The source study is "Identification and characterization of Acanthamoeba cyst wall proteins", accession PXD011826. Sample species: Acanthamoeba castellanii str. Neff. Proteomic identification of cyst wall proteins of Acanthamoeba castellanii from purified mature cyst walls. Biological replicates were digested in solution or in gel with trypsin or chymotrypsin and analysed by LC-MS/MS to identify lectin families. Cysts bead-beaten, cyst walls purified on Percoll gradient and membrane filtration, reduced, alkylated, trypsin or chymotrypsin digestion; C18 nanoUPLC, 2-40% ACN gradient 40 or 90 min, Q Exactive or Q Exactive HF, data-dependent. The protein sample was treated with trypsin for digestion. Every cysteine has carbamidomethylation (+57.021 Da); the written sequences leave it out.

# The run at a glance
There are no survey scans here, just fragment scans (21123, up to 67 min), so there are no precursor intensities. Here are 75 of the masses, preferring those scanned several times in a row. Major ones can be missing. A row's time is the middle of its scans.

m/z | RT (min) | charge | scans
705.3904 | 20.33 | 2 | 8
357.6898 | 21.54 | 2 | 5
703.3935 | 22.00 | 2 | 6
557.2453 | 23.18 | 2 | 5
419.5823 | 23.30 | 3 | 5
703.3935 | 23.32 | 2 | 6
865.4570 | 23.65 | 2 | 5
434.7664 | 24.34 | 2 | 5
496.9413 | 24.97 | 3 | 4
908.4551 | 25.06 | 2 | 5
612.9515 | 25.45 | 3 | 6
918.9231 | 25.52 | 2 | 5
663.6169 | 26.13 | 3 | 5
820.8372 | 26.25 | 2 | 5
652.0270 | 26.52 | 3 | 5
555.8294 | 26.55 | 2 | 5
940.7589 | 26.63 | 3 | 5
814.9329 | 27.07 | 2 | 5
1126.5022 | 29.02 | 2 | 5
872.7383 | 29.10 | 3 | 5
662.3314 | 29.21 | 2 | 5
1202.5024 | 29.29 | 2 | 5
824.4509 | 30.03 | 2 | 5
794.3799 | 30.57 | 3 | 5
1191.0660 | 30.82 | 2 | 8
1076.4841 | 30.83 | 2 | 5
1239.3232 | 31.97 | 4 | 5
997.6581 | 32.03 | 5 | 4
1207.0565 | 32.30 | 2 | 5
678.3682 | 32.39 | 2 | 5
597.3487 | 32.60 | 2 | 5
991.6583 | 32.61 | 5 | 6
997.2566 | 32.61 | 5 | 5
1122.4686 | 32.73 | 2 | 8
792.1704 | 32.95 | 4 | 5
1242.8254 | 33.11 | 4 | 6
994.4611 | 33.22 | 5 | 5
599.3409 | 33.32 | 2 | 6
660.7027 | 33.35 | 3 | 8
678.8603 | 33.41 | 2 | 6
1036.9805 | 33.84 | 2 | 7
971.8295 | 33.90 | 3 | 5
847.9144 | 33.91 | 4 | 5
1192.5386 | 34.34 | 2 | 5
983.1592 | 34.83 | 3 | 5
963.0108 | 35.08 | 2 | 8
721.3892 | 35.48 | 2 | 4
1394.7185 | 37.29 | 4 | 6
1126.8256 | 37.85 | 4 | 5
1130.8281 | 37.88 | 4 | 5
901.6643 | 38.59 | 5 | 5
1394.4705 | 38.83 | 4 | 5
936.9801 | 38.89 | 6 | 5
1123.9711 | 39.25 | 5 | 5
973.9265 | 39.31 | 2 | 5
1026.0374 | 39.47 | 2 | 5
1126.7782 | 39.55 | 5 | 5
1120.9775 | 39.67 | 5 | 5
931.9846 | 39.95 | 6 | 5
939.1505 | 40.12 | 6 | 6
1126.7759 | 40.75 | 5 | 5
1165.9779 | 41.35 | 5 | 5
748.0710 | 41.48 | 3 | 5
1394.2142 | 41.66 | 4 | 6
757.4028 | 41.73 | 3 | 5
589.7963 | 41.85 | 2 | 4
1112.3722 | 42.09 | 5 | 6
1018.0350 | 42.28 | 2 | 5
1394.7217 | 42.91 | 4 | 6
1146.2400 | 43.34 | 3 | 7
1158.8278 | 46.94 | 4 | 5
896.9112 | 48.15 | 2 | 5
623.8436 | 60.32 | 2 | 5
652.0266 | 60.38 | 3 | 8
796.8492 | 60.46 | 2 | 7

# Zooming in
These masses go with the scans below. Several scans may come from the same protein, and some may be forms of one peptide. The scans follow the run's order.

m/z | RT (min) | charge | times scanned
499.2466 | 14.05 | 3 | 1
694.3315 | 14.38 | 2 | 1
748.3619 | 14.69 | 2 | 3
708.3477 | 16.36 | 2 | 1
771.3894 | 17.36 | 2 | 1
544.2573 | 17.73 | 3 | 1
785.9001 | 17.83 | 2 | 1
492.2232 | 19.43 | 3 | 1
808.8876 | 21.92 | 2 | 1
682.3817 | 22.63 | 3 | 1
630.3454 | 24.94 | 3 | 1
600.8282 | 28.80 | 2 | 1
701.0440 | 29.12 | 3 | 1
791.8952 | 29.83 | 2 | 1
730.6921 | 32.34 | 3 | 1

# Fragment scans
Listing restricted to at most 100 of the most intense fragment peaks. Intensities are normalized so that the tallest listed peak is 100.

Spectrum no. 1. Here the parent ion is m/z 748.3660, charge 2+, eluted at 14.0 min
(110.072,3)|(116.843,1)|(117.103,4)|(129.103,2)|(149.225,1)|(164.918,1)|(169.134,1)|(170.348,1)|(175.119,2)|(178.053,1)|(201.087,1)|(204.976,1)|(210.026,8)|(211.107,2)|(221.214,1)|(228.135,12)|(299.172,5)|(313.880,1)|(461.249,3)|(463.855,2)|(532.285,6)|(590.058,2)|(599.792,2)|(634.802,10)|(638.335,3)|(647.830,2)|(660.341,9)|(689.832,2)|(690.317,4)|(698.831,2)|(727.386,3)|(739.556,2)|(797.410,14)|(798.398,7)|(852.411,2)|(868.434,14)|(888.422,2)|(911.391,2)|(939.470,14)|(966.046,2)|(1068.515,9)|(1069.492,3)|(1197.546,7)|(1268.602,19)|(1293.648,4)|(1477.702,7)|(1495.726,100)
Peak identities: 175.119 [y1], 461.249 [y4], 532.285 [y5], 660.341 [y6], 797.410 [y7], 868.434 [y8], 939.470 [y9], 1068.515 [y10], 1197.546 [y11], 1268.602 [y12], 634.802 [y12++], 698.831 [y13++], 228.135 [b2], 299.172 [b3], 689.832 [y13-H2O++], 690.317 [y13-NH3++], 211.107 [b2-NH3], 1495.726 [precursor], 201.087 [AE internal], 110.072 [imm. H]
Proposed peptide: VQAEEAAHQASQAR, 99%
Source protein: a variant or close relative of Calcium-regulated actin-bundling protein C-terminal domain-containing protein (ACA1_143290, L8HEL3)

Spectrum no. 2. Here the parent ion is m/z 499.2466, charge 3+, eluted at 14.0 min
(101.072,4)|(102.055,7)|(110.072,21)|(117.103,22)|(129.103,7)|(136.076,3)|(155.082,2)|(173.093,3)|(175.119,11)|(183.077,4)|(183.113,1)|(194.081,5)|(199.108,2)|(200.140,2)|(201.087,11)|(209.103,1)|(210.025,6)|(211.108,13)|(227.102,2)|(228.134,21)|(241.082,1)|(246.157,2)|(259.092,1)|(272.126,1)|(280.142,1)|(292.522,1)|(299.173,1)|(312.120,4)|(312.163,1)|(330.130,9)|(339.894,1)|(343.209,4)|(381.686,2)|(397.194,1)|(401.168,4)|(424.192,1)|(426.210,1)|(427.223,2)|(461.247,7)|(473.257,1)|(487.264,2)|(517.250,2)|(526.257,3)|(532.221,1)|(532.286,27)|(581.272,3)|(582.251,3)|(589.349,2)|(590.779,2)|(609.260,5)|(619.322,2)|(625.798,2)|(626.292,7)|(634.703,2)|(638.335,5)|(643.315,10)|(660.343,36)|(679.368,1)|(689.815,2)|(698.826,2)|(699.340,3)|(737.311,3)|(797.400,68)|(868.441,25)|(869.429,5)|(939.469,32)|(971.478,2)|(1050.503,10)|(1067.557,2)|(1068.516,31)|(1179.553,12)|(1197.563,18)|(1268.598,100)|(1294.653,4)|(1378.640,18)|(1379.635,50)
The same neutral mass as scan 1, at another charge and at about the same time. Shared peaks include scan 1's y6, y7, y8, y9, y10, y11, y12 and y13++.
Peak identities: 175.119 [y1], 246.157 [y2], 461.247 [y4], 532.286 [y5], 660.343 [y6], 797.400 [y7], 868.441 [y8], 939.469 [y9], 1068.516 [y10], 1197.563 [y11], 1268.598 [y12], 698.826 [y13++], 228.134 [b2], 299.173 [b3], 699.340 [b7], 625.798 [b12++], 643.315 [y6-NH3], 426.210 [y8-NH3++], 1050.503 [y10-H2O], 526.257 [y10-NH3++], 1179.553 [y11-H2O], 590.779 [y11-NH3++], 626.292 [y12-NH3++], 1378.640 [y13-H2O], 1379.635 [y13-NH3], 211.108 [b2-NH3], 200.140 [a2], 173.093 [AE-CO internal], 183.077 [AE-H2O internal], 201.087 [AE internal], 209.103 [AH internal], 241.082 [EE-H2O internal], 259.092 [EE internal], 272.126 [EAA internal], 280.142 [AAH internal], 312.120 [AEE-H2O internal], 330.130 [AEE internal], 401.168 [AEEA internal], 424.192 [HQAS internal], 101.072 [imm. Q], 102.055 [imm. E], 110.072 [imm. H]
Proposed peptide: VQAEEAAHQASQAR, 99%
Source protein: a variant or close relative of Calcium-regulated actin-bundling protein C-terminal domain-containing protein (ACA1_143290, L8HEL3)

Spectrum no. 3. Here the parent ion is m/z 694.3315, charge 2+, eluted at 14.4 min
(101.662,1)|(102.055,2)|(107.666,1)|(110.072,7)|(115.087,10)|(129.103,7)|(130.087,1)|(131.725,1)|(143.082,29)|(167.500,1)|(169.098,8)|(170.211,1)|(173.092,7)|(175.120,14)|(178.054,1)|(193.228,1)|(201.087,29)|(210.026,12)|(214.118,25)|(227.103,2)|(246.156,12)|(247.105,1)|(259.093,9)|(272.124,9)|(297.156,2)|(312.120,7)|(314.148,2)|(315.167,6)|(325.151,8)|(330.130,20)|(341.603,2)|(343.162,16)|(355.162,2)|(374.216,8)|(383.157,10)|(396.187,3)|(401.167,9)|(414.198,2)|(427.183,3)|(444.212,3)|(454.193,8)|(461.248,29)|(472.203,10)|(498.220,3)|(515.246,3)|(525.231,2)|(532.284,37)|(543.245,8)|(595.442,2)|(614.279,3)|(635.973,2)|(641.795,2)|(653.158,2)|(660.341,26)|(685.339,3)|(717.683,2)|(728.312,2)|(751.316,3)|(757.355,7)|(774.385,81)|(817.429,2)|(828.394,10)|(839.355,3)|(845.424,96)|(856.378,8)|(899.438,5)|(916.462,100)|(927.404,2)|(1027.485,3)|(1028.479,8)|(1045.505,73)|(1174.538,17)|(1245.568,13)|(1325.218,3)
Peak identities: 175.120 [y1], 246.156 [y2], 374.216 [y3], 461.248 [y4], 532.284 [y5], 660.341 [y6], 201.087 [b2], 330.130 [b3], 728.312 [b7], 856.378 [b8], 927.404 [b9], 312.120 [b3-H2O], 839.355 [b8-NH3], 102.055 [a1], 173.092 [a2]
Proposed peptide: EAEQAAQQASQAR, 85% / EAEAQAQQASQAR, 15%
The peaks leave doubt about the order of one residue pair.
Source protein: Calcium-regulated actin-bundling protein C-terminal domain-containing protein (ACA1_143290, L8HEL3)

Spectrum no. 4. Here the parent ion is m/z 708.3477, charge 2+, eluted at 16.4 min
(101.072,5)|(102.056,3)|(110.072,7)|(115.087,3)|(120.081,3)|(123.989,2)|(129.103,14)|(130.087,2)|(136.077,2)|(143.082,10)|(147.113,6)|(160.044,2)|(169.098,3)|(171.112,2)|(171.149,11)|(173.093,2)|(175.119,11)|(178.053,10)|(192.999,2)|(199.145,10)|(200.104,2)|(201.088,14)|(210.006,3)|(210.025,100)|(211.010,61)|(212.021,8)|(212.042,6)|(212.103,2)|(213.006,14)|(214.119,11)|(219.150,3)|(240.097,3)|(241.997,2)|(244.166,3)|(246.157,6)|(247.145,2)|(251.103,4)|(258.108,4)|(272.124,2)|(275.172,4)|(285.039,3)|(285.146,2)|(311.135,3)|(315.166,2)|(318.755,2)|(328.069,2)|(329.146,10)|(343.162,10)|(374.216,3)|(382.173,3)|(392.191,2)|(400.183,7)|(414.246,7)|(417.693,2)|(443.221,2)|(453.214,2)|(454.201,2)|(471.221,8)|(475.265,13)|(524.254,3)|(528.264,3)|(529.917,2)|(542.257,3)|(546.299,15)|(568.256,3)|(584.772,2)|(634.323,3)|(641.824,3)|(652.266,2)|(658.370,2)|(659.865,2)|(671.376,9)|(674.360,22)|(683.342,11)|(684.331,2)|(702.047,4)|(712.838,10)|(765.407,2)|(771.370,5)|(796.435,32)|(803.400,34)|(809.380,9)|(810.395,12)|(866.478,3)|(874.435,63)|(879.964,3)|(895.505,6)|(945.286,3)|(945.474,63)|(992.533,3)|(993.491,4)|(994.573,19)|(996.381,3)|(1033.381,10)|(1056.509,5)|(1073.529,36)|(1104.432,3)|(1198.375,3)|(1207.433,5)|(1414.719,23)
Peak identities: 175.119 [y1], 246.157 [y2], 374.216 [y3], 475.265 [y4], 546.299 [y5], 674.360 [y6], 803.400 [y7], 874.435 [y8], 945.474 [y9], 1073.529 [y10], 143.082 [b2], 214.119 [b3], 343.162 [b4], 471.221 [b5], 542.257 [b6], 1056.509 [y10-NH3], 528.264 [y10-H2O++], 453.214 [b5-H2O], 454.201 [b5-NH3], 524.254 [b6-H2O], 115.087 [a2], 315.166 [a4], 272.124 [AAE internal], 311.135 [AEQ-H2O internal], 329.146 [AEQ internal], 400.183 [AAEQ internal], 101.072 [imm. Q], 102.056 [imm. E]
Proposed peptide: AAAEQAAEQATQAR, 99%
Source protein: a variant or close relative of Calcium-regulated actin-bundling protein C-terminal domain-containing protein (ACA1_143290, L8HEL3)

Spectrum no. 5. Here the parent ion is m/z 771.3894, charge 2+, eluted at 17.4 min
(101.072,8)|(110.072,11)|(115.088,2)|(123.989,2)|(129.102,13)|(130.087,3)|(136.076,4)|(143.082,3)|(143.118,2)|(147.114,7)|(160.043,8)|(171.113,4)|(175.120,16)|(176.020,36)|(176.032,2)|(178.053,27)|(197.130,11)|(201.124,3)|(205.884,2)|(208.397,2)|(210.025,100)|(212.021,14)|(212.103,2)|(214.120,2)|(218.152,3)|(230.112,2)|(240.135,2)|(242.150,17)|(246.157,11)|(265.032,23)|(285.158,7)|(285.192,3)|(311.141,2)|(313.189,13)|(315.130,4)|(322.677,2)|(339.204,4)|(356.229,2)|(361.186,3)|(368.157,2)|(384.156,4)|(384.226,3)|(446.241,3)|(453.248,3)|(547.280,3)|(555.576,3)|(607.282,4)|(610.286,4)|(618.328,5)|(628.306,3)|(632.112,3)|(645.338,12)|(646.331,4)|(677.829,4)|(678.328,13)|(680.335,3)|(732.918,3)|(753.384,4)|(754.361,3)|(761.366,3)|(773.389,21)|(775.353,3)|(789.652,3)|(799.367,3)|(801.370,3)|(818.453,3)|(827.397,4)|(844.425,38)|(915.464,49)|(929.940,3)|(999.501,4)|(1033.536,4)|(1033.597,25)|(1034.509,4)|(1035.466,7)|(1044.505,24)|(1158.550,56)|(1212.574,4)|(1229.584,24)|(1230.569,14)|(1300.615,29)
Peak identities: 175.120 [y1], 246.157 [y2], 446.241 [y4], 645.338 [y6], 773.389 [y7], 844.425 [y8], 915.464 [y9], 1044.505 [y10], 1158.550 [y11], 1229.584 [y12], 1300.615 [y13], 143.082 [b2], 242.150 [b3], 313.189 [b4], 384.226 [b5], 628.306 [y6-NH3], 827.397 [y8-NH3], 1212.574 [y12-NH3], 610.286 [b7-NH3], 680.335 [b8-H2O], 115.088 [a2], 285.192 [a4], 356.229 [a5], 143.118 [AV-CO internal], 171.113 [AV internal], 315.130 [ANE internal], 101.072 [imm. Q]
Proposed peptide: AAVAANEAAQQAAEAR, 99%
Source protein: a variant or close relative of Calcium-regulated actin-bundling protein C-terminal domain-containing protein (ACA1_143290, L8HEL3)

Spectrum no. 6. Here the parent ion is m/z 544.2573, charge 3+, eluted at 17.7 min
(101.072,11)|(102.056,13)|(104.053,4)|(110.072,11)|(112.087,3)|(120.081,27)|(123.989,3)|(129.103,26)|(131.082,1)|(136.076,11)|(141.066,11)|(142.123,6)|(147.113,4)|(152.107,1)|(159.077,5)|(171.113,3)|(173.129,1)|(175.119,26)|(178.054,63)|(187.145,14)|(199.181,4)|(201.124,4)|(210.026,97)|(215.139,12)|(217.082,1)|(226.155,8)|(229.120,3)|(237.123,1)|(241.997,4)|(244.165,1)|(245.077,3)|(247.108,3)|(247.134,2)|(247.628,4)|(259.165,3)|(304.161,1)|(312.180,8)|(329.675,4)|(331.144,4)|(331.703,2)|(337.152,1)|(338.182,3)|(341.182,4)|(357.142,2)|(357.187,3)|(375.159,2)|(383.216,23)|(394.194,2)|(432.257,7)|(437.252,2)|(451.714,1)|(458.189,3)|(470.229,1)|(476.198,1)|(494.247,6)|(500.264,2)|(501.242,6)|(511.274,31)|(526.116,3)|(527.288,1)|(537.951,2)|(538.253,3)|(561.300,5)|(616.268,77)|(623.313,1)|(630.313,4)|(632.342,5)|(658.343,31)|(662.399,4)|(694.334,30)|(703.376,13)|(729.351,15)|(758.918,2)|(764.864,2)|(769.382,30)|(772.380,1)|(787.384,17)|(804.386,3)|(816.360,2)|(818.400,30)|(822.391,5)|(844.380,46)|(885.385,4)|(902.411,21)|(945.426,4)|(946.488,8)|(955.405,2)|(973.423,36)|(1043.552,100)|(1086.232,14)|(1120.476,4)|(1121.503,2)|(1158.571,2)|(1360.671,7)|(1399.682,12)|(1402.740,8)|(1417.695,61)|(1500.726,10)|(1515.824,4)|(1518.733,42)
Peak identities: 175.119 [y1], 312.180 [y2], 383.216 [y3], 511.274 [y4], 658.343 [y5], 329.675 [y5++], 787.384 [y6], 394.194 [y6++], 902.411 [y7], 451.714 [y7++], 357.187 [b3], 501.242 [b5], 616.268 [b6], 729.351 [b7], 844.380 [b8], 973.423 [b9], 494.247 [y4-NH3], 247.628 [y4-NH3++], 769.382 [y6-H2O], 885.385 [y7-NH3], 955.405 [b9-H2O], 945.426 [a9], 538.253 [precursor-H2O+++], 101.072 [imm. Q], 102.056 [imm. E], 110.072 [imm. H], 112.087 [imm. R-NH3], 120.081 [imm. F]
Proposed peptide: RAEGSDLDEFQAHR, 99%
Source protein: Calcium-regulated actin-bundling protein C-terminal domain-containing protein (ACA1_143290, L8HEL3)

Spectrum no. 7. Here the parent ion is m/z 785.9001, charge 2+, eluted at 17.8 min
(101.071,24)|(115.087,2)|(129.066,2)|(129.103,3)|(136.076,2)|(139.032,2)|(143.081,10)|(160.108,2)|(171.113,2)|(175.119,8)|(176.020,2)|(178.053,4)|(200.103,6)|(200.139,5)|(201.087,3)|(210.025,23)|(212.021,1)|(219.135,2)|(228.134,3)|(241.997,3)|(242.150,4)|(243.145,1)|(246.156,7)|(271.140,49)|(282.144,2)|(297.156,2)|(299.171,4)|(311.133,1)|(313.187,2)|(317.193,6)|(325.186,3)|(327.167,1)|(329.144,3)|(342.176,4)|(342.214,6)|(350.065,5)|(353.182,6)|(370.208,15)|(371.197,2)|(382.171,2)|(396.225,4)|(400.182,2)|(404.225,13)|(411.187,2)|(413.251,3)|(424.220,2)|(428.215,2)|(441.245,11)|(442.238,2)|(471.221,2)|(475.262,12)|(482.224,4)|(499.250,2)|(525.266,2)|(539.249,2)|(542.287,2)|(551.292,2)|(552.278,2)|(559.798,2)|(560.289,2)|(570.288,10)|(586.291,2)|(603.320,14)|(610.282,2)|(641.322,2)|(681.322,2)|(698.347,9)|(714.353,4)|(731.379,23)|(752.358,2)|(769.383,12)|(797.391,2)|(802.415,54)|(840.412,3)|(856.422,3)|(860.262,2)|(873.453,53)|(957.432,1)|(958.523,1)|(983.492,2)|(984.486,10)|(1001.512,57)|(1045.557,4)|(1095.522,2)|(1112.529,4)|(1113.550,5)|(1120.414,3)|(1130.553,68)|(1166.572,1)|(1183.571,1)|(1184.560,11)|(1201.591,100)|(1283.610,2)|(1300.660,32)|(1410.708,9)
Peak identities: 175.119 [y1], 246.156 [y2], 317.193 [y3], 404.225 [y4], 475.262 [y5], 603.320 [y6], 731.379 [y7], 802.415 [y8], 873.453 [y9], 1001.512 [y10], 1130.553 [y11], 1201.591 [y12], 1300.660 [y13], 143.081 [b2], 271.140 [b3], 370.208 [b4], 441.245 [b5], 570.288 [b6], 698.347 [b7], 769.383 [b8], 586.291 [y6-NH3], 714.353 [y7-NH3], 856.422 [y9-NH3], 983.492 [y10-H2O], 984.486 [y10-NH3], 1183.571 [y12-H2O], 1184.560 [y12-NH3], 1410.708 [y14-H2O], 353.182 [b4-NH3], 424.220 [b5-NH3], 552.278 [b6-H2O], 681.322 [b7-NH3], 752.358 [b8-NH3], 115.087 [a2], 243.145 [a3], 342.214 [a4], 413.251 [a5], 171.113 [VA internal], 200.103 [AQ internal], 200.139 [QV-CO internal], 201.087 [AE internal], 228.134 [QV internal], 299.171 [AQV internal], 311.133 [AEQ-H2O internal], 329.144 [AEQ internal], 400.182 [AEQA internal], 428.215 [QVAE internal], 101.071 [imm. Q]
Proposed peptide: AAQVAEQAAQQASAAR, 99%
Source protein: Calcium-regulated actin-bundling protein C-terminal domain-containing protein (ACA1_143290, L8HEL3)

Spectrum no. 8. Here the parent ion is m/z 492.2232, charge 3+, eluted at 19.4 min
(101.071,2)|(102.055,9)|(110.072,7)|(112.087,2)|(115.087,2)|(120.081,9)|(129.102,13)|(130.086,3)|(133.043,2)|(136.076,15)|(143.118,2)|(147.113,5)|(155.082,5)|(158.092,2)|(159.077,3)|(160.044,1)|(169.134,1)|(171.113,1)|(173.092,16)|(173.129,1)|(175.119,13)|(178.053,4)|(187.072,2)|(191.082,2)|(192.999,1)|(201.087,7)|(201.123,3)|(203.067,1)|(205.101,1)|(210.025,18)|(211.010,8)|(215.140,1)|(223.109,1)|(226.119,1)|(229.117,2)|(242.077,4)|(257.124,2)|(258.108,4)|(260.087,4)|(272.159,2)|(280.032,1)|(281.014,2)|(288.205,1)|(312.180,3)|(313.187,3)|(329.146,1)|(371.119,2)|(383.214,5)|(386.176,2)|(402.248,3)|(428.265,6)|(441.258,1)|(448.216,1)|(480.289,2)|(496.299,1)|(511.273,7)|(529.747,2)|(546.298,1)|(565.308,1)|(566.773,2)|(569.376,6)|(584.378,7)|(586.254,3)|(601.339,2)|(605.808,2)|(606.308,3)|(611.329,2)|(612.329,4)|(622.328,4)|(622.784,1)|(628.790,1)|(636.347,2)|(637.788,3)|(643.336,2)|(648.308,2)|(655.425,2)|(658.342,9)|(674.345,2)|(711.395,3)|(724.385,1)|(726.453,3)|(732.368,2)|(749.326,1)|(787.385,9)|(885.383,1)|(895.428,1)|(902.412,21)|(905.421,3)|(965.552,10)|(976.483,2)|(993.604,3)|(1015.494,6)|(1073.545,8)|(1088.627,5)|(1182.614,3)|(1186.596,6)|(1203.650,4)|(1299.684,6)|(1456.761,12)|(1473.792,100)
Against scan 6, this peptide measures about 156.10 Da lighter. The peaks in common include that scan's y1, y2, y3, y4, y5, y6 and y7. Moved by the same mass: scan 6's b3 to 201.087 (b2 here).
Peak identities: 175.119 [y1], 312.180 [y2], 383.214 [y3], 511.273 [y4], 658.342 [y5], 787.385 [y6], 902.412 [y7], 1015.494 [y8], 637.788 [y11++], 201.087 [b2], 258.108 [b3], 158.092 [y1-NH3], 885.383 [y7-NH3], 628.790 [y11-H2O++], 173.092 [a2], 242.077 [GSD-H2O internal], 260.087 [GSD internal], 101.071 [imm. Q], 102.055 [imm. E], 110.072 [imm. H], 112.087 [imm. R-NH3], 120.081 [imm. F]
Proposed peptide: AEGSDLDEFQAHR, 99%
Source protein: Calcium-regulated actin-bundling protein C-terminal domain-containing protein (ACA1_143290, L8HEL3)

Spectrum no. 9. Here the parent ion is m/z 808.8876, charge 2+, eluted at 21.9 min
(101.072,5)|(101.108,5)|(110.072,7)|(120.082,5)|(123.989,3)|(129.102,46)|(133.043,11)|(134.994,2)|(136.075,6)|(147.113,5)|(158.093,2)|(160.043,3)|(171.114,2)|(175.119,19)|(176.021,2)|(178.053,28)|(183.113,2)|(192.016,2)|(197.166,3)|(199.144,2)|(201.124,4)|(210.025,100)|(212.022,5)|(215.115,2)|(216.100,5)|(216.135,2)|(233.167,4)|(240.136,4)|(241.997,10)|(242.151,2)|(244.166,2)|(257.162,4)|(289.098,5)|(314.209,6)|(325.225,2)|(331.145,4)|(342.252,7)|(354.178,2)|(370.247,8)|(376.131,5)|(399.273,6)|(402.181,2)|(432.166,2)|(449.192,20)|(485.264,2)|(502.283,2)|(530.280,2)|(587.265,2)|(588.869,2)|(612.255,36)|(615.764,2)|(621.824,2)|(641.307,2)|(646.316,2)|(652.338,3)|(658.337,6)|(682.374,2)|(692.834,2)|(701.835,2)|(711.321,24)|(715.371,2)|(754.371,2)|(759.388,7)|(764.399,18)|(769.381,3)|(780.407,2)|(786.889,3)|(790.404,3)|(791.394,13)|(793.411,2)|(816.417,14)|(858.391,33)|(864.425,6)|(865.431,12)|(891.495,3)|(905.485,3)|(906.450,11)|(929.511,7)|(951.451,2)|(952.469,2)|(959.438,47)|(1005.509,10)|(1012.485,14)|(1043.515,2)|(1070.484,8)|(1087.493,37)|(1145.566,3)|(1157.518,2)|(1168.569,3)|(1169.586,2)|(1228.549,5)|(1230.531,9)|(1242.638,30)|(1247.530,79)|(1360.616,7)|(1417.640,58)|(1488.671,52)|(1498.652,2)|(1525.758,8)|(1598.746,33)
Peak identities: 175.119 [y1], 658.337 [y5], 1417.640 [y12], 1488.671 [y13], 715.371 [b7], 959.438 [b9], 158.093 [y1-NH3], 641.307 [y5-NH3], 769.381 [y6-H2O], 1228.549 [y10-NH3], 183.113 [b2-NH3], 354.178 [b4-H2O], 101.108 [a1], 101.072 [imm. Q], 110.072 [imm. H], 120.082 [imm. F]
Proposed peptide: KADGTELDEFQAHR, 20% / KAGDTELDEFQAHR, 5%
The peaks leave doubt about the order of one residue pair.
Source protein: a variant or close relative of Calcium-regulated actin-bundling protein C-terminal domain-containing protein (ACA1_143290, L8HEL3), if the peptide is right

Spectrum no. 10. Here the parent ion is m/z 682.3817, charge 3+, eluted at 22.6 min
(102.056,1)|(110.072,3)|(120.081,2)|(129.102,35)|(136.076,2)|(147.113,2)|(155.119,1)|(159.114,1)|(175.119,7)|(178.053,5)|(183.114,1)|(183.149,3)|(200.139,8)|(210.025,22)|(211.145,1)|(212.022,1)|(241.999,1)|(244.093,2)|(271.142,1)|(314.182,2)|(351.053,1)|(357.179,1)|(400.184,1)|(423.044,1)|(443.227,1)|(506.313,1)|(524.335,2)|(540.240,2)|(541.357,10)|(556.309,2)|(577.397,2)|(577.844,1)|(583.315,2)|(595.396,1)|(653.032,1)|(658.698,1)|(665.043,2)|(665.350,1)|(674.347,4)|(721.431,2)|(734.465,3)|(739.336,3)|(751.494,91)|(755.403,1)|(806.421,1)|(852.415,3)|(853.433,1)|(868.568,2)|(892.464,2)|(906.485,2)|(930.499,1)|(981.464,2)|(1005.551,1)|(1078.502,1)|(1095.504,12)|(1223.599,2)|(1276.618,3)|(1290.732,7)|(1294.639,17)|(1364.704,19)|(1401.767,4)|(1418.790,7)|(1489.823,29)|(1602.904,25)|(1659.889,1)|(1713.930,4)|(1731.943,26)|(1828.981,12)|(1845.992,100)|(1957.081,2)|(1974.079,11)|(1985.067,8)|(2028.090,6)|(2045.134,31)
Peak identities: 175.119 [y1], 541.357 [y4], 751.494 [y6], 1290.732 [y11], 1418.790 [y12], 1489.823 [y13], 1602.904 [y14], 1731.943 [y15], 1845.992 [y16], 1974.079 [y17], 658.698 [y17+++], 200.139 [b2], 314.182 [b3], 443.227 [b4], 556.309 [b5], 755.403 [b7], 892.464 [b8], 1005.551 [b9], 1294.639 [b12], 524.335 [y4-NH3], 734.465 [y6-NH3], 1401.767 [y12-NH3], 1713.930 [y15-H2O], 1828.981 [y16-NH3], 183.114 [b2-NH3], 1276.618 [b12-H2O], 2045.134 [precursor], 183.149 [PL-CO internal], 211.145 [PL internal], 244.093 [NE internal], 357.179 [NEL internal], 102.056 [imm. E], 110.072 [imm. H]
Proposed peptide: AKNELAQHLSSDPLPLRR, 99%
Source protein: Calcium-regulated actin-bundling protein C-terminal domain-containing protein (ACA1_143290, L8HEL3)

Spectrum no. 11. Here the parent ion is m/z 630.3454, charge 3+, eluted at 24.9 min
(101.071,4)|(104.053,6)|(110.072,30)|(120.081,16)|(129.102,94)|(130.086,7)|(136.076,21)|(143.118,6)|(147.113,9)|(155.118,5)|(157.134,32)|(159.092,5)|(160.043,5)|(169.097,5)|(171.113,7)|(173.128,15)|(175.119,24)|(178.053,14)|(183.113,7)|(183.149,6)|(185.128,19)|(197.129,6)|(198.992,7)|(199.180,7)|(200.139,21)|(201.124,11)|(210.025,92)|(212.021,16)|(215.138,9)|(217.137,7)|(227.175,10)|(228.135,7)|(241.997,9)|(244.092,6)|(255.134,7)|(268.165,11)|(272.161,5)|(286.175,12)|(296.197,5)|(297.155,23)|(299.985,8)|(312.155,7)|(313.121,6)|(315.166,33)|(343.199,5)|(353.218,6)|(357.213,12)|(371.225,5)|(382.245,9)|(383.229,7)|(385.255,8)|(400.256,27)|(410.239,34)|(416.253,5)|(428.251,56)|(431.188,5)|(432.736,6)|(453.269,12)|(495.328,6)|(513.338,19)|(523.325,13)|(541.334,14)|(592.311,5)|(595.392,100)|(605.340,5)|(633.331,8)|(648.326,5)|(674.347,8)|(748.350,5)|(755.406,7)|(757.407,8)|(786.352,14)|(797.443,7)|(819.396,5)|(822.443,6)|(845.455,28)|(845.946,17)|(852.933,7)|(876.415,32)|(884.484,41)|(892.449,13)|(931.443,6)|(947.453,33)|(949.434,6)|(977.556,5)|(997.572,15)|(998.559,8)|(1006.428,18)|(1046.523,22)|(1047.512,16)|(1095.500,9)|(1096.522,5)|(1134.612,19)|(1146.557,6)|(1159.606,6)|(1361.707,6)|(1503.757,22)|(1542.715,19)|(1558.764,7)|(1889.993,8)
Compared with scan 10, this peptide measures about 156.11 Da lighter. The peaks in common include scan 10's b2, b7, b8 and y1. Shifted by that mass: scan 10's y4 to 385.255 (y3 here), y6 to 595.392 (y5 here), y11 to 1134.612 (y10 here).
Peak identities: 175.119 [y1], 385.255 [y3], 595.392 [y5], 797.443 [y7], 884.484 [y8], 997.572 [y9], 1134.612 [y10], 845.455 [y15++], 200.139 [b2], 755.406 [b7], 892.449 [b8], 183.113 [b2-NH3], 297.155 [b3-NH3], 101.071 [imm. Q], 110.072 [imm. H]
Proposed peptide: AKNELAQHLSSDPLPLR, 99%
Source protein: Calcium-regulated actin-bundling protein C-terminal domain-containing protein (ACA1_143290, L8HEL3)

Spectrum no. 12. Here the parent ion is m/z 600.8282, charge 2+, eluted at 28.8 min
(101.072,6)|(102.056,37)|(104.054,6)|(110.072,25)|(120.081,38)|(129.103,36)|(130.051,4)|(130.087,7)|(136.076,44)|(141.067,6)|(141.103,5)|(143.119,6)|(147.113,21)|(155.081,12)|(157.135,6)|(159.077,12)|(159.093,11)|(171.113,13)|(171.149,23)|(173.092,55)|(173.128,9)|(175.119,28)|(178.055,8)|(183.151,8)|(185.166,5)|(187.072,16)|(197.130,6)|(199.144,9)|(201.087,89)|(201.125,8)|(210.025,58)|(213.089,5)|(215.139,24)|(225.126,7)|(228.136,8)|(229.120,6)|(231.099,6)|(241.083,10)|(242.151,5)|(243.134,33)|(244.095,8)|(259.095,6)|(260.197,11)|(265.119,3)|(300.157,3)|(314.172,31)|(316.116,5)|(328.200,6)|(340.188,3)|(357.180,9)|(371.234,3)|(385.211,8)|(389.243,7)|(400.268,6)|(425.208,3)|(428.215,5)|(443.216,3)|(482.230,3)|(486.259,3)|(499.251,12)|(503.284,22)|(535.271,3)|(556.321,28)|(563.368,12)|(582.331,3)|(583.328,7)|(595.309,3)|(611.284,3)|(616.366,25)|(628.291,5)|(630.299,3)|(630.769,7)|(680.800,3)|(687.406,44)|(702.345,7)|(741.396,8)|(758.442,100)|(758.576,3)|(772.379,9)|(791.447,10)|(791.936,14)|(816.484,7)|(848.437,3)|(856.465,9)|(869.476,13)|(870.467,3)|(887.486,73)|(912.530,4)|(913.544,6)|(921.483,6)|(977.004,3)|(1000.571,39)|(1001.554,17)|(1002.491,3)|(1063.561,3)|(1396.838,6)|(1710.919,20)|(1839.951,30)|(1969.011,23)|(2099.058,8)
Peak identities: 147.113 [y1], 260.197 [y2], 389.243 [y3], 503.284 [y4], 616.366 [y5], 687.406 [y6], 758.442 [y7], 887.486 [y8], 1000.571 [y9], 201.087 [b2], 314.172 [b3], 443.216 [b4], 129.103 [y1-H2O], 130.087 [y1-NH3], 371.234 [y3-H2O], 486.259 [y4-NH3], 869.476 [y8-H2O], 425.208 [b4-H2O], 173.092 [a2], 357.180 [LNE internal], 385.211 [LEAA internal], 428.215 [ALNE internal], 102.056 [imm. E]
Proposed peptide: AELEAALNELK, 99%
Source protein: Calcium-regulated actin-bundling protein C-terminal domain-containing protein (ACA1_143290, L8HEL3)

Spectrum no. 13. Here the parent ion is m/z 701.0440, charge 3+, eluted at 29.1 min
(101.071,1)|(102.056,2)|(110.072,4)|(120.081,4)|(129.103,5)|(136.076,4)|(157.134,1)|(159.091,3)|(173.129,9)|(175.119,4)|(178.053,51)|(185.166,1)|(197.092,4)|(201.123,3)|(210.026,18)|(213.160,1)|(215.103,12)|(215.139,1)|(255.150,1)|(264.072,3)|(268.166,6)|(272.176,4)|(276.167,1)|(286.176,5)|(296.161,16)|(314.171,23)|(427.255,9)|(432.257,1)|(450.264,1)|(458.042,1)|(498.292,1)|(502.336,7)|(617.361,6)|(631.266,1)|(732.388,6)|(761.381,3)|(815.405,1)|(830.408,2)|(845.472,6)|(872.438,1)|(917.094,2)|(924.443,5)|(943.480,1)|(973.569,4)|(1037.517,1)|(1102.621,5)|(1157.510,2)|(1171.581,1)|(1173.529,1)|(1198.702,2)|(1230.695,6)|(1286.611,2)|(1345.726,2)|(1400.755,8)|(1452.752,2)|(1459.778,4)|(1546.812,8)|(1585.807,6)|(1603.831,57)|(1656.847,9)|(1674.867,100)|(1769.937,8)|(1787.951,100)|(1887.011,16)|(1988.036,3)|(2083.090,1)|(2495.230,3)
Peak identities: 175.119 [y1], 276.167 [y2], 502.336 [y4], 617.361 [y5], 732.388 [y6], 845.472 [y7], 973.569 [y8], 1102.621 [y9], 1230.695 [y10], 1345.726 [y11], 1459.778 [y12], 1546.812 [y13], 1603.831 [y14], 1674.867 [y15], 1787.951 [y16], 1887.011 [y17], 215.103 [b2], 314.171 [b3], 427.255 [b4], 498.292 [b5], 1585.807 [y14-H2O], 1656.847 [y15-H2O], 1769.937 [y16-H2O], 197.092 [b2-H2O], 296.161 [b3-H2O], 286.176 [a3], 173.129 [TV-CO internal], 185.166 [VL-CO internal], 201.123 [TV internal], 213.160 [VL internal], 215.139 [IT internal], 102.056 [imm. E]
Proposed peptide: [Acetyl]-ATVLAGSNDKEKLDDLITR, 99%
Source protein: a variant or close relative of Calcium-regulated actin-bundling protein C-terminal domain-containing protein (ACA1_143290, L8HEL3)

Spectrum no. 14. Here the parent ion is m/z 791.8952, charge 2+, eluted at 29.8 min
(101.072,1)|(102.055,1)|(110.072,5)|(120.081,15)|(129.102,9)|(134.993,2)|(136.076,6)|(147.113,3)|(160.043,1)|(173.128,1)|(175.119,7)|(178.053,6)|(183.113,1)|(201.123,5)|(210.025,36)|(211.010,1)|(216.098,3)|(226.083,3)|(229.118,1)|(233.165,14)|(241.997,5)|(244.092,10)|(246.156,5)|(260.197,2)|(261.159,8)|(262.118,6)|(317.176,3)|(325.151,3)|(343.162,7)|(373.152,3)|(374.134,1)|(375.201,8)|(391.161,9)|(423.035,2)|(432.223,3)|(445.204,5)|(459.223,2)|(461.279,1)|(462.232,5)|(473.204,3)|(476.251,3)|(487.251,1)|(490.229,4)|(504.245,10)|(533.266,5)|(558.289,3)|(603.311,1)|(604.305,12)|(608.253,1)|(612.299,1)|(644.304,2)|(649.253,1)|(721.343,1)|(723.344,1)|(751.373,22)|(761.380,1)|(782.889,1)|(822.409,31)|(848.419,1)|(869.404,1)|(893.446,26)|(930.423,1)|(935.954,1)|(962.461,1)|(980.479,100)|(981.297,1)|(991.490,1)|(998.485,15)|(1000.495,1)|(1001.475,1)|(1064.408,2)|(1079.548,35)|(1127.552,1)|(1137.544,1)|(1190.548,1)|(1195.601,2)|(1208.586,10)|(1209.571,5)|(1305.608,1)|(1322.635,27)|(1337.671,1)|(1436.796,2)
Peak identities: 175.119 [y1], 246.156 [y2], 462.232 [y4], 533.266 [y5], 604.305 [y6], 751.373 [y7], 822.409 [y8], 893.446 [y9], 980.479 [y10], 1079.548 [y11], 1322.635 [y13], 261.159 [b2], 375.201 [b3], 504.245 [b4], 603.311 [b5], 761.380 [b7], 1208.586 [b12], 445.204 [y4-NH3], 1305.608 [y13-NH3], 962.461 [b9-NH3], 233.165 [a2], 476.251 [a4], 782.889 [precursor-H2O++], 201.123 [EV-CO internal], 216.098 [NE-CO internal], 226.083 [NE-H2O internal], 229.118 [EV internal], 244.092 [NE internal], 262.118 [FN internal], 325.151 [NEV-H2O internal], 343.162 [NEV internal], 373.152 [FNE-H2O internal], 391.161 [FNE internal], 490.229 [FNEV internal], 102.055 [imm. E], 120.081 [imm. F]
Proposed peptide: IFNEVSAAFAASEAR, 99%
Source protein: Calcium-regulated actin-bundling protein C-terminal domain-containing protein (ACA1_143290, L8HEL3)

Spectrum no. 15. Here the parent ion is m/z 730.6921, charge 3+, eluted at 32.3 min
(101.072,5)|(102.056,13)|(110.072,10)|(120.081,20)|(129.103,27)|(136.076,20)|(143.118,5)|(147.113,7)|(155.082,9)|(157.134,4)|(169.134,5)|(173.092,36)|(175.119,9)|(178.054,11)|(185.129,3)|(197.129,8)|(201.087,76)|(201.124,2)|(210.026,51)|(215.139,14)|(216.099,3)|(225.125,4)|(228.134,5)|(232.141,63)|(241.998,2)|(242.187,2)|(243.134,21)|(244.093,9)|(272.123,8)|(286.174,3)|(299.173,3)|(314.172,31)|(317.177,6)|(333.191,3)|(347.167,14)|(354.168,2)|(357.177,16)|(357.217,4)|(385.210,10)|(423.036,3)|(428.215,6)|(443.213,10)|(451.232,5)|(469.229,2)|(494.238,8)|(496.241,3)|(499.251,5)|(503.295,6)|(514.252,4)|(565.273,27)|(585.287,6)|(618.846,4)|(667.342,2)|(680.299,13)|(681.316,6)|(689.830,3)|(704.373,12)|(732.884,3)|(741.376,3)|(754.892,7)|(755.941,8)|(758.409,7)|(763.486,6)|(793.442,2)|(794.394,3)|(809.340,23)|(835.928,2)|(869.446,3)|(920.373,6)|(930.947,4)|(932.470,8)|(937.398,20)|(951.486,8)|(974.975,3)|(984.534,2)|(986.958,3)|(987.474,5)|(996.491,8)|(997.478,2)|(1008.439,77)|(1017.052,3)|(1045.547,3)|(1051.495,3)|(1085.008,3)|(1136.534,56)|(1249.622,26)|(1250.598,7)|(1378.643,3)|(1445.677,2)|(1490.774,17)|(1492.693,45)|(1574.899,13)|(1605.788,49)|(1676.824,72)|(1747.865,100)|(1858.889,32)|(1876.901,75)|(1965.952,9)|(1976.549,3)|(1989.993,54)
Against scan 12, this peptide measures about 989.41 Da heavier. The peaks in common include that scan's b2, b3 and b4. Moved by the same mass: that scan's y1 to 1136.534 (y10 here), y2 to 1249.622 (y11 here), y4 to 1492.693 (y13 here), y5 to 1605.788 (y14 here), y6 to 1676.824 (y15 here).
Peak identities: 175.119 [y1], 232.141 [y2], 347.167 [y3], 494.238 [y4], 565.273 [y5], 680.299 [y6], 809.340 [y7], 937.398 [y8], 1008.439 [y9], 1136.534 [y10], 1249.622 [y11], 689.830 [y12++], 1492.693 [y13], 1605.788 [y14], 1676.824 [y15], 1747.865 [y16], 1876.901 [y17], 1989.993 [y18], 201.087 [b2], 314.172 [b3], 443.213 [b4], 514.252 [b5], 585.287 [b6], 920.373 [y8-NH3], 681.316 [y12-NH3++], 1858.889 [y17-H2O], 496.241 [b5-H2O], 173.092 [a2], 286.174 [a3], 157.134 [AL-CO internal], 185.129 [AL internal], 215.139 [EL-CO internal], 216.099 [NE-CO internal], 225.125 [EL-H2O internal], 228.134 [LN internal], 242.187 [LK internal], 243.134 [EL internal], 244.093 [NE internal], 272.123 [EAA internal], 299.173 [ALN internal], 357.177 [LNE internal], 385.210 [LEAA internal], 428.215 [ALNE internal], 101.072 [imm. Q], 102.056 [imm. E], 120.081 [imm. F]
Proposed peptide: AELEAALNELKAQEDAFN[Deamidated]GR, 99%
Source protein: Calcium-regulated actin-bundling protein C-terminal domain-containing protein (ACA1_143290, L8HEL3)

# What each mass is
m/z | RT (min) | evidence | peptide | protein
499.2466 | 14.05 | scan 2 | VQAEEAAHQASQAR | a variant or close relative of Calcium-regulated actin-bundling protein C-terminal domain-containing protein (L8HEL3)
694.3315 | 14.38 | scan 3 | EAEQAAQQASQAR | Calcium-regulated actin-bundling protein C-terminal domain-containing protein (L8HEL3)
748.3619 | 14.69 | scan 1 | VQAEEAAHQASQAR | a variant or close relative of Calcium-regulated actin-bundling protein C-terminal domain-containing protein (L8HEL3)
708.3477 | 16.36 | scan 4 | AAAEQAAEQATQAR | a variant or close relative of Calcium-regulated actin-bundling protein C-terminal domain-containing protein (L8HEL3)
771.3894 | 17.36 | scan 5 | AAVAANEAAQQAAEAR | a variant or close relative of Calcium-regulated actin-bundling protein C-terminal domain-containing protein (L8HEL3)
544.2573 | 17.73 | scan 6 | RAEGSDLDEFQAHR | Calcium-regulated actin-bundling protein C-terminal domain-containing protein (L8HEL3)
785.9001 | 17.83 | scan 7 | AAQVAEQAAQQASAAR | Calcium-regulated actin-bundling protein C-terminal domain-containing protein (L8HEL3)
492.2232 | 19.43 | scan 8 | AEGSDLDEFQAHR | Calcium-regulated actin-bundling protein C-terminal domain-containing protein (L8HEL3)
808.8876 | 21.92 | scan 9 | KADGTELDEFQAHR (only a guess) | a variant or close relative of Calcium-regulated actin-bundling protein C-terminal domain-containing protein (L8HEL3), if the peptide is right
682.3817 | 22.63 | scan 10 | AKNELAQHLSSDPLPLRR | Calcium-regulated actin-bundling protein C-terminal domain-containing protein (L8HEL3)
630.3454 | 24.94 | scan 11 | AKNELAQHLSSDPLPLR | Calcium-regulated actin-bundling protein C-terminal domain-containing protein (L8HEL3)
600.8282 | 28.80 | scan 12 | AELEAALNELK | Calcium-regulated actin-bundling protein C-terminal domain-containing protein (L8HEL3)
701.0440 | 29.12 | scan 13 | [Acetyl]-ATVLAGSNDKEKLDDLITR | a variant or close relative of Calcium-regulated actin-bundling protein C-terminal domain-containing protein (L8HEL3)
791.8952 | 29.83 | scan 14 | IFNEVSAAFAASEAR | Calcium-regulated actin-bundling protein C-terminal domain-containing protein (L8HEL3)
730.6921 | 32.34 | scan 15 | AELEAALNELKAQEDAFN[Deamidated]GR | Calcium-regulated actin-bundling protein C-terminal domain-containing protein (L8HEL3)

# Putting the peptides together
- Scans 1, 2, 3, 4, 5, 6, 7, 8, 10, 11, 12, 13, 14 and 15: 13 peptides of Calcium-regulated actin-bundling protein C-terminal domain-containing protein (ACA1_143290, L8HEL3) or of its close relatives. Scan 9 may belong here too.